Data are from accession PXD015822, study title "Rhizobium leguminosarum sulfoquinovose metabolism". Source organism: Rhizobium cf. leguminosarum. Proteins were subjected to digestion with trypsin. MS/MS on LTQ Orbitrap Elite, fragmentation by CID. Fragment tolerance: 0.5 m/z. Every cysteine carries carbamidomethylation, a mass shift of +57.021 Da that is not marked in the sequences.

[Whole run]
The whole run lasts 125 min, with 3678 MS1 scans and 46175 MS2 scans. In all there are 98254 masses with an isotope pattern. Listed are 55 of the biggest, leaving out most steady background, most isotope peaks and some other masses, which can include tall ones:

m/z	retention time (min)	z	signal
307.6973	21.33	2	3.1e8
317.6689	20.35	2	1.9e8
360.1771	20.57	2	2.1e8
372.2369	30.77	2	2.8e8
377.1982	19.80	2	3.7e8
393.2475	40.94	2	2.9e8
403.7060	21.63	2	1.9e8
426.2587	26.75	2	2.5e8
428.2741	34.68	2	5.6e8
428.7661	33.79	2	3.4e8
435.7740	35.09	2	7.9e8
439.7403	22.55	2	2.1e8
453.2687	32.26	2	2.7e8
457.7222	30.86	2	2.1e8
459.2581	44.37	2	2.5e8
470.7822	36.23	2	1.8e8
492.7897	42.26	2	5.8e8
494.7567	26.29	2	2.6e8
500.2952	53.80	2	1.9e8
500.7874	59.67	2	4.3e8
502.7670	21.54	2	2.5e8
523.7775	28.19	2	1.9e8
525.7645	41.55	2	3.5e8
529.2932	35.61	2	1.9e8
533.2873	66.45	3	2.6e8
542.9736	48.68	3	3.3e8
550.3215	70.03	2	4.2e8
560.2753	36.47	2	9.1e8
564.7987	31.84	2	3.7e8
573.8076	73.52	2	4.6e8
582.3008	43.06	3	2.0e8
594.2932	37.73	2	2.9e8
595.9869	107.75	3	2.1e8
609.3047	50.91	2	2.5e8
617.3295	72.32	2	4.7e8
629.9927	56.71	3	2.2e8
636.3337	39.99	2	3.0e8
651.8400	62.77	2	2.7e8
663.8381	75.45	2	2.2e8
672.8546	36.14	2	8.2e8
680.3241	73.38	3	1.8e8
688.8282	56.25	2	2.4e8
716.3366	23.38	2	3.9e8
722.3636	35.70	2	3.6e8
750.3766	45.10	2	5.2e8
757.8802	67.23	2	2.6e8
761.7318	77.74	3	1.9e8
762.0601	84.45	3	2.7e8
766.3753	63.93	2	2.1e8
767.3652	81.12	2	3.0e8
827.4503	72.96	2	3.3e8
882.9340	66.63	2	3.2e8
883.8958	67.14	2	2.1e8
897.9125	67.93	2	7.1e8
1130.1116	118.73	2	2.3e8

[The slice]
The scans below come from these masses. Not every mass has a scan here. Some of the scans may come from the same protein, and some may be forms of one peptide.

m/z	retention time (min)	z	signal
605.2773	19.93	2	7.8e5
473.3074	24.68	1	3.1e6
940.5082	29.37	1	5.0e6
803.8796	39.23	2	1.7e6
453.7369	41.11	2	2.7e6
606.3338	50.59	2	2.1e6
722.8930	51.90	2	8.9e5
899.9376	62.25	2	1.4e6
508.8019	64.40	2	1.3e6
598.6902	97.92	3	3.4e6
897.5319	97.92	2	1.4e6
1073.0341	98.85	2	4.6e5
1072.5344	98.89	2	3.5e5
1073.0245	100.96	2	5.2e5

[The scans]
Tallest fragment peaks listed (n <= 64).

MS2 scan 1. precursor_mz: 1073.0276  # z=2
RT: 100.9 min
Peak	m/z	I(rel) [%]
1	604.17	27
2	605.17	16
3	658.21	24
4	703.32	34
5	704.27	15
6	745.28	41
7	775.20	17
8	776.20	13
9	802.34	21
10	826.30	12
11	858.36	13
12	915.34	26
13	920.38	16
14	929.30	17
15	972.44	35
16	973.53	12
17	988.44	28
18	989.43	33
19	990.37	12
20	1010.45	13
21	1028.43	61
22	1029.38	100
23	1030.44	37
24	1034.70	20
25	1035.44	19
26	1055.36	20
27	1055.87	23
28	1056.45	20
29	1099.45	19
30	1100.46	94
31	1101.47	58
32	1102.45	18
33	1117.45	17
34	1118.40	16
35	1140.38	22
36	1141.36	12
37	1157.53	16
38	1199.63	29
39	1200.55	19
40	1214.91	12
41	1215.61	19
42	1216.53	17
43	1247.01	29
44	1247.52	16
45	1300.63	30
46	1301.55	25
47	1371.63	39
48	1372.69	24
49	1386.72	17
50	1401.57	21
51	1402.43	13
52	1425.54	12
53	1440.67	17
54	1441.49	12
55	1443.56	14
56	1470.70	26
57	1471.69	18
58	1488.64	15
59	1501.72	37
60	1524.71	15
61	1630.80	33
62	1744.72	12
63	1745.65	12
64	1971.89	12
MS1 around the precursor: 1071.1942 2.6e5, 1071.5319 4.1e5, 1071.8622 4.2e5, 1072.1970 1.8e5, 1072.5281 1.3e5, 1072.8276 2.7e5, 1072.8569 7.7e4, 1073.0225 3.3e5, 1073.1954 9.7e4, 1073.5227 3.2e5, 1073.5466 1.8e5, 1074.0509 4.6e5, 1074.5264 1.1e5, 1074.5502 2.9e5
Peptide candidates:
1. EDATVENGLN[Deamidated]IWVVSDNLR (probable)
From: Aspartate-semialdehyde dehydrogenase (asd, A0A7Y2R1W1, Rhizobium laguerreae)
Identified fragments:
604.17: y5
703.32: y6
704.27: y6 isotope
802.34: y7
915.34: y16(2+)
929.30: b9
988.44: y8
1140.38: b11-NH3
1141.36: b11-NH3 isotope
1157.53: b11
1216.53: y10
1386.72: y12
1425.54: b13-NH3
1524.71: b14-NH3

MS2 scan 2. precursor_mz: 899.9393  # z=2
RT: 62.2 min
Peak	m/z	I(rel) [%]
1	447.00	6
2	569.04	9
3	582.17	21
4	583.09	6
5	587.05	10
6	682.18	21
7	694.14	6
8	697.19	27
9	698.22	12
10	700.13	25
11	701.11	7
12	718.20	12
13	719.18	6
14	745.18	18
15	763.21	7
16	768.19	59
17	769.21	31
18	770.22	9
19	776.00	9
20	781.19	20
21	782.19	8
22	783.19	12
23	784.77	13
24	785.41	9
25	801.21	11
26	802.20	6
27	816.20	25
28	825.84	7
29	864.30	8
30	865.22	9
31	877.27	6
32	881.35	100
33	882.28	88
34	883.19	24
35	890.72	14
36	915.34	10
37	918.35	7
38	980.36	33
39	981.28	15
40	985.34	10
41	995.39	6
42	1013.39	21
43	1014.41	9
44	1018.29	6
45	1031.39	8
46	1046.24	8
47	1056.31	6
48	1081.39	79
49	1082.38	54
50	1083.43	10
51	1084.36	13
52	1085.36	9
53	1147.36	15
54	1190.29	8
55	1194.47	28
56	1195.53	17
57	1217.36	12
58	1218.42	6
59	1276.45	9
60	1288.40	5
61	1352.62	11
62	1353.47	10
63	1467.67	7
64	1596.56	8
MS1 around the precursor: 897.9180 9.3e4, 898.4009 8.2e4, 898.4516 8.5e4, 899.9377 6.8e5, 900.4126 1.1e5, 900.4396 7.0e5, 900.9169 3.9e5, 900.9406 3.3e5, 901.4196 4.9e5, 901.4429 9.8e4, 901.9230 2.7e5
Peptide candidates:
1. TETDGTITVLADSYQGK (secure)
From: SMP-30/gluconolactonase/LRE family protein (HLI17_25075, A0A7Y2R8T9, Rhizobium laguerreae)
Identified fragments:
447.00: b4
582.17: y5
583.09: y5 isotope
587.05: b6-H2O
697.19: y6
698.22: y6 isotope
700.13: b7-H2O
701.11: b7-H2O isotope
718.20: b7
719.18: b7 isotope
768.19: y7
769.21: y7 isotope
784.77: y15(2+)
801.21: b8-H2O
802.20: b8-H2O isotope
864.30: y8-NH3
881.35: y8
890.72: p-H2O(2+)
918.35: b9
980.36: y9
981.28: y9 isotope
1013.39: b10-H2O
1014.41: b10-H2O isotope
1031.39: b10
1081.39: y10
1082.38: y10 isotope
1084.36: b11-H2O
1085.36: b11-H2O isotope
1194.47: y11
1195.53: y11 isotope
1217.36: b12
1218.42: b12 isotope
1352.62: y13
1353.47: y13 isotope

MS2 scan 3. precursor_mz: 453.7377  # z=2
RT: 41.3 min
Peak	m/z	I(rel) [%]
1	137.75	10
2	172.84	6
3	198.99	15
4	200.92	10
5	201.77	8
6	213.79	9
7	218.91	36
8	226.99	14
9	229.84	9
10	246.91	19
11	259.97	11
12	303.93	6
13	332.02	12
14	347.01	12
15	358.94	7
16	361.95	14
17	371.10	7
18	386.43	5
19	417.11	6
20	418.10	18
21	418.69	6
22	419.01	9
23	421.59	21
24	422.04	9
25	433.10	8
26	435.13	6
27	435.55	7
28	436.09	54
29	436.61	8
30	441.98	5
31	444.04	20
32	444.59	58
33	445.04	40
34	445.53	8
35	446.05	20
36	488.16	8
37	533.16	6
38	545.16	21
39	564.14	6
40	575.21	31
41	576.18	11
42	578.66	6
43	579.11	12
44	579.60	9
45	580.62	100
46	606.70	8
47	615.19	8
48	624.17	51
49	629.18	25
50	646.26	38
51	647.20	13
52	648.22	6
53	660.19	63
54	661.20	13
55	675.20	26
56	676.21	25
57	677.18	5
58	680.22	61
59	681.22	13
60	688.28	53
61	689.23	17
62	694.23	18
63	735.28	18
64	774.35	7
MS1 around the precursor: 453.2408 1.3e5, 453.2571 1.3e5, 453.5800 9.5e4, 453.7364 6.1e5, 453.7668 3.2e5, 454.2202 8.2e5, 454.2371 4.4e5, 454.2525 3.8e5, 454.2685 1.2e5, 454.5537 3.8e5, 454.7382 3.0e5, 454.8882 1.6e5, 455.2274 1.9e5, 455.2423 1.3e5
Peptide candidates:
1. VFDVVDGR (uncertain)
2. AM[Oxidation]LSALER (outside chance)
The evidence is split between these peptides.
From: SMP-30/gluconolactonase/LRE family protein (HLI17_25075, A0A7Y2R8T9, Rhizobium laguerreae), if the peptide is right
Identified fragments, assuming the first:
218.91: a2
246.91: b2
347.01: y3
361.95: b3
433.10: a4
444.59: p-H2O(2+)
545.16: y5
660.19: y6
661.20: y6 isotope
675.20: b6

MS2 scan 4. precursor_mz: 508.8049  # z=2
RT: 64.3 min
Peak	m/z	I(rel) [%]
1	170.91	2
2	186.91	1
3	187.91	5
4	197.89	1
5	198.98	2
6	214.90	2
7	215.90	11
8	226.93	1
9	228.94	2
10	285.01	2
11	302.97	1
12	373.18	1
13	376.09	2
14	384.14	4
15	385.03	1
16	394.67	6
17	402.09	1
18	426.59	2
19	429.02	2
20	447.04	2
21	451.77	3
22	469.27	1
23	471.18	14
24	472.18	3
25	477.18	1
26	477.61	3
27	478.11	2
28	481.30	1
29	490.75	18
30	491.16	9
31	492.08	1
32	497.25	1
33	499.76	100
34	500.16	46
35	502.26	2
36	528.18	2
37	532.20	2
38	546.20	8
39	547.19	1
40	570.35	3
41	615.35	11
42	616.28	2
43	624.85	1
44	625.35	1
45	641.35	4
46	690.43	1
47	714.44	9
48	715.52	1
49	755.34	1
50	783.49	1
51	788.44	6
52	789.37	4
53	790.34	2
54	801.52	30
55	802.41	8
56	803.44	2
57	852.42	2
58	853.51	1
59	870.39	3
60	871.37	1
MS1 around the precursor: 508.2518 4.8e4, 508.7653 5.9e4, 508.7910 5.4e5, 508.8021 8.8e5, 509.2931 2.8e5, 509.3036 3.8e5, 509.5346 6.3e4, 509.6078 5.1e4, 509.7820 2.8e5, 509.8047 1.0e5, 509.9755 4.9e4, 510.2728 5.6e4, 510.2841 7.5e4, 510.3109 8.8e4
Peptide candidates:
1. NTSVLELIK (probable)
From: Microcin C ABC transporter permease YejB (EHI47_05005, A0A444I9Q8, Rhizobium leguminosarum)
Identified fragments:
187.91: a2
215.90: b2
384.14: b4-H2O
451.77: y8(2+)
499.76: p-H2O(2+)
502.26: y4
615.35: y5
714.44: y6
715.52: y6 isotope
801.52: y7
802.41: y7 isotope
870.39: b8
871.37: b8 isotope

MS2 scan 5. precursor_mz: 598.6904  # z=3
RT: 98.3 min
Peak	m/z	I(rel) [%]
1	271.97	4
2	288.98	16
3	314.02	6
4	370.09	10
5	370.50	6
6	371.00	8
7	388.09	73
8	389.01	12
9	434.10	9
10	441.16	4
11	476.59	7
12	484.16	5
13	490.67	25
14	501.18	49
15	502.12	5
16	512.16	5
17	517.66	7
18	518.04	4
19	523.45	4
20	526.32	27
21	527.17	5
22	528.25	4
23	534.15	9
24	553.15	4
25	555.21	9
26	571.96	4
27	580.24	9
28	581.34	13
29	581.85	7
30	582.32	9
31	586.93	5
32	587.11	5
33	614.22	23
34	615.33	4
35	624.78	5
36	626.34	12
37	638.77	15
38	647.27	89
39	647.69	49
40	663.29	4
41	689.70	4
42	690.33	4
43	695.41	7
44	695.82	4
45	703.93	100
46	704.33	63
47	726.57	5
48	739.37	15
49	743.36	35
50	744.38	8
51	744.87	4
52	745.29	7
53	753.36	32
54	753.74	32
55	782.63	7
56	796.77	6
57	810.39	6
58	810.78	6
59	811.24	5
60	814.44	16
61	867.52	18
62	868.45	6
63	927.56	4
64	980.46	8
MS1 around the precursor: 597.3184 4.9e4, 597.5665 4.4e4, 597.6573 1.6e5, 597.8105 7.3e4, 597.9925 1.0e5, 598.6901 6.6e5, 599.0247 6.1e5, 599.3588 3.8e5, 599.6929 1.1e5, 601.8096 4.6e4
Peptide candidates:
1. KGAALNAIQIAELLVNR (secure)
From: Aspartate-semialdehyde dehydrogenase (asd, A0A7Y2R1W1, Rhizobium laguerreae)
Identified fragments:
288.98: y2
370.09: b8(2+) or y3-H2O
388.09: y3
389.01: y3 isotope
434.10: b9(2+)
441.16: b5
484.16: y4-NH3
490.67: b10(2+)
501.18: y4
502.12: y4 isotope
526.32: b11(2+)
555.21: b6
614.22: y5
615.33: y5 isotope
626.34: b7
638.77: b13-NH3(2+) or b13-H2O(2+)
647.27: b13(2+)
703.93: b14(2+)
739.37: b8
743.36: y6
744.38: y6 isotope
753.74: b15(2+)
810.39: b16(2+)
814.44: y7
867.52: b9
868.45: b9 isotope
927.56: y8
980.46: b10

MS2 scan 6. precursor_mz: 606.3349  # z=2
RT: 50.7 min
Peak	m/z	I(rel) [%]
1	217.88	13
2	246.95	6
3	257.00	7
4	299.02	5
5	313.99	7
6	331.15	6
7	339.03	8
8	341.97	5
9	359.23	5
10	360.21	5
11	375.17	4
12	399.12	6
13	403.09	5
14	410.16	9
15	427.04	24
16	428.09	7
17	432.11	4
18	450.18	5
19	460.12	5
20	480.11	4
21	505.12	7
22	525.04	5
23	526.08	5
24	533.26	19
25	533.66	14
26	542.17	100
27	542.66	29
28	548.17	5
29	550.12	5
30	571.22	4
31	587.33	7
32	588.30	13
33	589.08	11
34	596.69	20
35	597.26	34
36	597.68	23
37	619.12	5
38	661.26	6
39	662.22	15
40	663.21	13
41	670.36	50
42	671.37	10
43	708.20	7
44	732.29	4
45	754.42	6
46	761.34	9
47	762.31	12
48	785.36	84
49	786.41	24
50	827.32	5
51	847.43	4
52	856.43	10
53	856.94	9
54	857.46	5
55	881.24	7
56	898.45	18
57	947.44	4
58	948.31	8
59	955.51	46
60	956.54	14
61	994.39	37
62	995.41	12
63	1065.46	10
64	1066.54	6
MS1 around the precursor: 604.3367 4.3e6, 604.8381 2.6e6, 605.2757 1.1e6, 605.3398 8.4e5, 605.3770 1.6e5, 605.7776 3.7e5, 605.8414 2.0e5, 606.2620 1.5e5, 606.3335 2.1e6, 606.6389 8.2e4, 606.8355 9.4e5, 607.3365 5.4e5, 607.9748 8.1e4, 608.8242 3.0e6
Peptide candidates:
1. GAQGLDPELIAK (secure)
From: Microcin C ABC transporter permease YejB (EHI47_05005, A0A444I9Q8, Rhizobium leguminosarum)
Identified fragments:
257.00: b3
313.99: b4
331.15: y3
399.12: a5
410.16: b5-NH3
427.04: b5
428.09: b5 isotope
542.17: b6
597.26: p-H2O(2+)
670.36: y6
671.37: y6 isotope
785.36: y7
786.41: y7 isotope
898.45: y8
955.51: y9
956.54: y9 isotope
994.39: b10
995.41: b10 isotope
1065.46: b11

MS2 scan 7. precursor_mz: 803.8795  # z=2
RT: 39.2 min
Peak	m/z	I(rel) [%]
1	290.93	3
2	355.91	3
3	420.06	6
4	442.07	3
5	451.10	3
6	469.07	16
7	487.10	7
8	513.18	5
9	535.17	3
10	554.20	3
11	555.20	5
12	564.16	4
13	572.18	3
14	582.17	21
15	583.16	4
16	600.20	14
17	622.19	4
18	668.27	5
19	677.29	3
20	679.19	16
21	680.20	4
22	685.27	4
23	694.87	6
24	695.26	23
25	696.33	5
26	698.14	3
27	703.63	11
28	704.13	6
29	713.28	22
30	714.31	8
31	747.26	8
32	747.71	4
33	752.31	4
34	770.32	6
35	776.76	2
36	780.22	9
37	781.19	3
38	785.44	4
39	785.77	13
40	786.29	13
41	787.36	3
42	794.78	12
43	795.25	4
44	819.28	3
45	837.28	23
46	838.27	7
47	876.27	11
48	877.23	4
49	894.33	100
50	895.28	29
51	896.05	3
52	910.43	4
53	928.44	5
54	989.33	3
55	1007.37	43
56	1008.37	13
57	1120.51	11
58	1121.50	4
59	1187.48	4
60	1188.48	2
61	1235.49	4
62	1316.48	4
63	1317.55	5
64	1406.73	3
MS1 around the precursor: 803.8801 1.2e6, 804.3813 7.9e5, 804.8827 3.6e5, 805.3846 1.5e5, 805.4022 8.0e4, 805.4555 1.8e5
Peptide candidates:
1. LSGGGDLLGGTGSDEGSK (secure)
From: Microcin C ABC transporter permease YejB (EHI47_05005, A0A444I9Q8, Rhizobium leguminosarum)
Identified fragments:
290.93: y3
420.06: y4
469.07: b6-H2O
487.10: b6
535.17: y5
572.18: a7
582.17: b7-H2O
600.20: b7
622.19: y6
679.19: y7
680.20: y7 isotope
685.27: a8
695.26: b8-H2O
696.33: b8-H2O isotope
703.63: y16(2+)
713.28: b8
714.31: b8 isotope
747.26: y17(2+)
752.31: b9-H2O
770.32: b9
780.22: y8
781.19: y8 isotope
794.78: p-H2O(2+)
819.28: y9-H2O
837.28: y9
838.27: y9 isotope
876.27: y10-H2O
894.33: y10
895.28: y10 isotope
910.43: b11-H2O
928.44: b11
989.33: y11-H2O
1007.37: y11
1008.37: y11 isotope
1120.51: y12
1121.50: y12 isotope
1187.48: b14
1188.48: b14 isotope
1235.49: y13
1316.48: b15

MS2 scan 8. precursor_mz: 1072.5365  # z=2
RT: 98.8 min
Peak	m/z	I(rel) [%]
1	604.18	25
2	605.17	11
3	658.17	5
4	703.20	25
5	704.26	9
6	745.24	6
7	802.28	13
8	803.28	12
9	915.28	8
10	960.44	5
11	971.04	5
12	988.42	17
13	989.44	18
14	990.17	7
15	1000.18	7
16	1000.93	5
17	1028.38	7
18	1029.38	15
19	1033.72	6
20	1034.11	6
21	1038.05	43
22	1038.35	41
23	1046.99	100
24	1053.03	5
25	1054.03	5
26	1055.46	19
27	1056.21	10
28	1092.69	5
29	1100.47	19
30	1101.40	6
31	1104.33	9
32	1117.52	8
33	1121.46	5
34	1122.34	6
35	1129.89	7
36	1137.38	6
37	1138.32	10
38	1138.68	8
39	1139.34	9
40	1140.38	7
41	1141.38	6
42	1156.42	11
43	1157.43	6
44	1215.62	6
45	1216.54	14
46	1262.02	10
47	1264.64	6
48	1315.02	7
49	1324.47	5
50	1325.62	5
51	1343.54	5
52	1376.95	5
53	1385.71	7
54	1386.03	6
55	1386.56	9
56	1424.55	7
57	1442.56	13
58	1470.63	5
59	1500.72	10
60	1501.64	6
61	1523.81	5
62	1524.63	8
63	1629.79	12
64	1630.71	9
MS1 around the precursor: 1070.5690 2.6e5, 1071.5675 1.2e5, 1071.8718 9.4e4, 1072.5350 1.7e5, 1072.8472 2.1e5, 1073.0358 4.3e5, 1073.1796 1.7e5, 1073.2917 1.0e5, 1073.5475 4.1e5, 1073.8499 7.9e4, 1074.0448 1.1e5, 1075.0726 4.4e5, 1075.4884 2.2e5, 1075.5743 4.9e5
Against scan 1, this peptide measures about 0.98 Da lighter. Shared peaks include scan 1's y5, y6, y7 and y8.
Peptide candidates:
1. EDATVENGLNIWVVSDNLR (probable)
From: Aspartate-semialdehyde dehydrogenase (asd, A0A7Y2R1W1, Rhizobium laguerreae)
Identified fragments:
604.18: y5
605.17: y5 isotope
703.20: y6
704.26: y6 isotope
802.28: y7
988.42: y8
1156.42: b11
1157.43: b11 isotope
1215.62: y10
1324.47: b12-H2O
1325.62: b12-NH3
1385.71: y12
1424.55: b13-NH3

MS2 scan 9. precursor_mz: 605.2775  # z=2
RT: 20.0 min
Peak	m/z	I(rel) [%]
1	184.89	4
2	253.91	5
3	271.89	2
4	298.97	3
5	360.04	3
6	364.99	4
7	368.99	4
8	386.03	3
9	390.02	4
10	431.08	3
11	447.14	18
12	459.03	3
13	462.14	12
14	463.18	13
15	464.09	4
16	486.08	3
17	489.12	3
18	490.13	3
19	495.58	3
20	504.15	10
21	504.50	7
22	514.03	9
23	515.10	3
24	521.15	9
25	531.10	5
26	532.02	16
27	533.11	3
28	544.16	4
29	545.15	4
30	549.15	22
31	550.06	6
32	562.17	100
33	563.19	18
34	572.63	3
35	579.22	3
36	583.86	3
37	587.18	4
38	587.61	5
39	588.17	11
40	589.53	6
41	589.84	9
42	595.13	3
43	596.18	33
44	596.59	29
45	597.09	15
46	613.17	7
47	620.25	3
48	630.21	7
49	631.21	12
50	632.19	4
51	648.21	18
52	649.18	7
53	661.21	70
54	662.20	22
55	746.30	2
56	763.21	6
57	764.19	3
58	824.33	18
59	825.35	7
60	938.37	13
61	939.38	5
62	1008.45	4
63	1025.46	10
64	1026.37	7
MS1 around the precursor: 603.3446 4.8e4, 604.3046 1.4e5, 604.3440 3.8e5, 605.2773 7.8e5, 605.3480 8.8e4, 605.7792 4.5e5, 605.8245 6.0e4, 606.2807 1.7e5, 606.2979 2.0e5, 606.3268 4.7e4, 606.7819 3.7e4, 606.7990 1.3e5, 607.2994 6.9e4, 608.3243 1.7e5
Peptide candidates:
1. SPSNYVN[Deamidated]GNTR (secure)
From: SMP-30/gluconolactonase/LRE family protein (HLI17_25075, A0A7Y2R8T9, Rhizobium laguerreae)
Identified fragments:
368.99: b4-NH3
386.03: b4
390.02: y3
447.14: y4
504.15: y9-H2O(2+)
521.15: a5
531.10: b5-H2O
544.16: y5-H2O
545.15: y5-NH3
549.15: b5
550.06: b5 isotope
562.17: y5
563.19: y5 isotope
596.18: p-H2O(2+)
620.25: a6
630.21: b6-H2O
631.21: b6-NH3
632.19: b6-NH3 isotope
648.21: b6
649.18: b6 isotope
661.21: y6
662.20: y6 isotope
746.30: b7-NH3
763.21: b7
764.19: b7 isotope
824.33: y7
825.35: y7 isotope
938.37: y8
939.38: y8 isotope
1008.45: y9-NH3
1025.46: y9
1026.37: y9 isotope

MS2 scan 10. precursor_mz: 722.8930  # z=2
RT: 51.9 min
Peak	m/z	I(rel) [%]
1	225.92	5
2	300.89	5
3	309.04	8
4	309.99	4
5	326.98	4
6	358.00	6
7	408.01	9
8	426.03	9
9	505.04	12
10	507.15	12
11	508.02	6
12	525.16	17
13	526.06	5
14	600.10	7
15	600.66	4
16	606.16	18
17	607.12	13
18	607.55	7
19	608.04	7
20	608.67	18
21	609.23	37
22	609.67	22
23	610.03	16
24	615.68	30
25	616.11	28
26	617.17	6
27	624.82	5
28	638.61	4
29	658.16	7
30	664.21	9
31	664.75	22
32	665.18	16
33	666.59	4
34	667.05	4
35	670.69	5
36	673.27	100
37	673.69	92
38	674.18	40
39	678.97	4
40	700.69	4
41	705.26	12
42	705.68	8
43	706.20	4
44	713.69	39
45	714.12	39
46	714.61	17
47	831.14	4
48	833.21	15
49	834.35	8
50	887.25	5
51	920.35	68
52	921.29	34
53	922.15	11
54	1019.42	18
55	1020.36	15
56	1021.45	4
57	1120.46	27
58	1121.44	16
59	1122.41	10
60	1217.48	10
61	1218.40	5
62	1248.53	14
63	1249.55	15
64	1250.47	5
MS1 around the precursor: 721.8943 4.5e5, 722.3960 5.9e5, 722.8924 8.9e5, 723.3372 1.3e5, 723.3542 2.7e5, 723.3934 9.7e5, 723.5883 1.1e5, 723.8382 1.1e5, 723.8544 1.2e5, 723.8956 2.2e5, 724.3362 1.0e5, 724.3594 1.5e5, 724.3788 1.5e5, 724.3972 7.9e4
Peptide candidates:
1. VPQTVSNLTFGGPK (secure)
From: SMP-30/gluconolactonase/LRE family protein (HLI17_25075, A0A7Y2R8T9, Rhizobium laguerreae)
Identified fragments:
358.00: y4
408.01: b4-H2O
426.03: b4
505.04: y5
507.15: b5-H2O
525.16: b5
526.06: b5 isotope
606.16: y6
615.68: y12-H2O(2+)
624.82: y12(2+)
664.21: y13-H2O(2+)
673.27: y13(2+)
714.12: p-H2O(2+)
833.21: y8
834.35: y8 isotope
920.35: y9
921.29: y9 isotope
1019.42: y10
1120.46: y11
1121.44: y11 isotope
1248.53: y12

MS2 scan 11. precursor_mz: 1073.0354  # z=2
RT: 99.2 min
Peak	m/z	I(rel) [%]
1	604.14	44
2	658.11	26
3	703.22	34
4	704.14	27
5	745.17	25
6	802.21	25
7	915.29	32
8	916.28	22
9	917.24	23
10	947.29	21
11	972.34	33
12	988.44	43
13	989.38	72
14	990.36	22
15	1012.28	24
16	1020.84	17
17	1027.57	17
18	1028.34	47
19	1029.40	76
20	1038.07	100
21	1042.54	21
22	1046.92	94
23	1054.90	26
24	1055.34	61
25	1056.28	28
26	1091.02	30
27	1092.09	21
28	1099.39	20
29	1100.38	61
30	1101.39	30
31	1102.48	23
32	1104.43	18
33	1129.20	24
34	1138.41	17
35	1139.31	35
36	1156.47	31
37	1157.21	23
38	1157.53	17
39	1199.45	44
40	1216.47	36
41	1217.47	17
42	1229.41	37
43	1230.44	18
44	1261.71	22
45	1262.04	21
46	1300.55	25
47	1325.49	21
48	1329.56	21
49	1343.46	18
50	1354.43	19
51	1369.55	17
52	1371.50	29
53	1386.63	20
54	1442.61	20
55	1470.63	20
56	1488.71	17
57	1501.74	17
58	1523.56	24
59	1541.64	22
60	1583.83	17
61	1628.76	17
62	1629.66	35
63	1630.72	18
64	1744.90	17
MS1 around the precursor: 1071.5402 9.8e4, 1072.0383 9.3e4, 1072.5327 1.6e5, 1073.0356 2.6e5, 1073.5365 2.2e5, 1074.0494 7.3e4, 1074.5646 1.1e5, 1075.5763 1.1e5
Same precursor as scan 1, but 2 min earlier. Recurring here: that scan's y5, y6, y7, y8, y10, y12 and y16(2+).
Peptide candidates:
1. EDATVENGLN[Deamidated]IWVVSDNLR (favoured)
From: Aspartate-semialdehyde dehydrogenase (asd, A0A7Y2R1W1, Rhizobium laguerreae), if the peptide is right
Identified fragments:
604.14: y5
703.22: y6
802.21: y7
915.29: y16(2+)
988.44: y8
1199.45: y10-NH3
1216.47: y10
1217.47: y10 isotope
1325.49: b12-H2O
1329.56: y11
1343.46: b12
1369.55: y12-NH3
1386.63: y12
1442.61: b13
1523.56: b14-H2O
1541.64: b14
1628.76: b15
1629.66: y14
1630.72: y14 isotope

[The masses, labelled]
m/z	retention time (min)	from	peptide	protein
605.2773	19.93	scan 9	SPSNYVN[Deamidated]GNTR	SMP-30/gluconolactonase/LRE family protein (A0A7Y2R8T9)
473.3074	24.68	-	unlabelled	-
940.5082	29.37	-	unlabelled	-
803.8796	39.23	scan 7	LSGGGDLLGGTGSDEGSK	Microcin C ABC transporter permease YejB (A0A444I9Q8)
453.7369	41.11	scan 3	VFDVVDGR (uncertain)	SMP-30/gluconolactonase/LRE family protein (A0A7Y2R8T9), if the peptide is right
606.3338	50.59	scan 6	GAQGLDPELIAK	Microcin C ABC transporter permease YejB (A0A444I9Q8)
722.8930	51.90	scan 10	VPQTVSNLTFGGPK	SMP-30/gluconolactonase/LRE family protein (A0A7Y2R8T9)
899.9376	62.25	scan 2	TETDGTITVLADSYQGK	SMP-30/gluconolactonase/LRE family protein (A0A7Y2R8T9)
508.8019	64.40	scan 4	NTSVLELIK	Microcin C ABC transporter permease YejB (A0A444I9Q8)
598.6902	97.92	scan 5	KGAALNAIQIAELLVNR	asd
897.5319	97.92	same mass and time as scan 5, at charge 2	KGAALNAIQIAELLVNR	asd
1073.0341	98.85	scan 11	EDATVENGLN[Deamidated]IWVVSDNLR (uncertain)	asd, if the peptide is right
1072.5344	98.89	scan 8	EDATVENGLNIWVVSDNLR	asd
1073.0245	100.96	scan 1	EDATVENGLN[Deamidated]IWVVSDNLR	asd

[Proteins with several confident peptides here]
- Scans 1, 5 and 8: 2 peptides of Aspartate-semialdehyde dehydrogenase (asd, A0A7Y2R1W1, Rhizobium laguerreae). These scans cover residues 299-334 of its 344 residues. Scan 11 may belong here too.
- Scans 2, 9 and 10: 3 peptides of SMP-30/gluconolactonase/LRE family protein (HLI17_25075, A0A7Y2R8T9, Rhizobium laguerreae). These scans cover residues 70-80, 99-115 and 265-278 of its 303 residues. Scan 3 may belong here too.
- Scans 4, 6 and 7: 3 peptides of Microcin C ABC transporter permease YejB (EHI47_05005, A0A444I9Q8, Rhizobium leguminosarum). These scans cover residues 53-70, 73-84 and 118-126 of its 362 residues.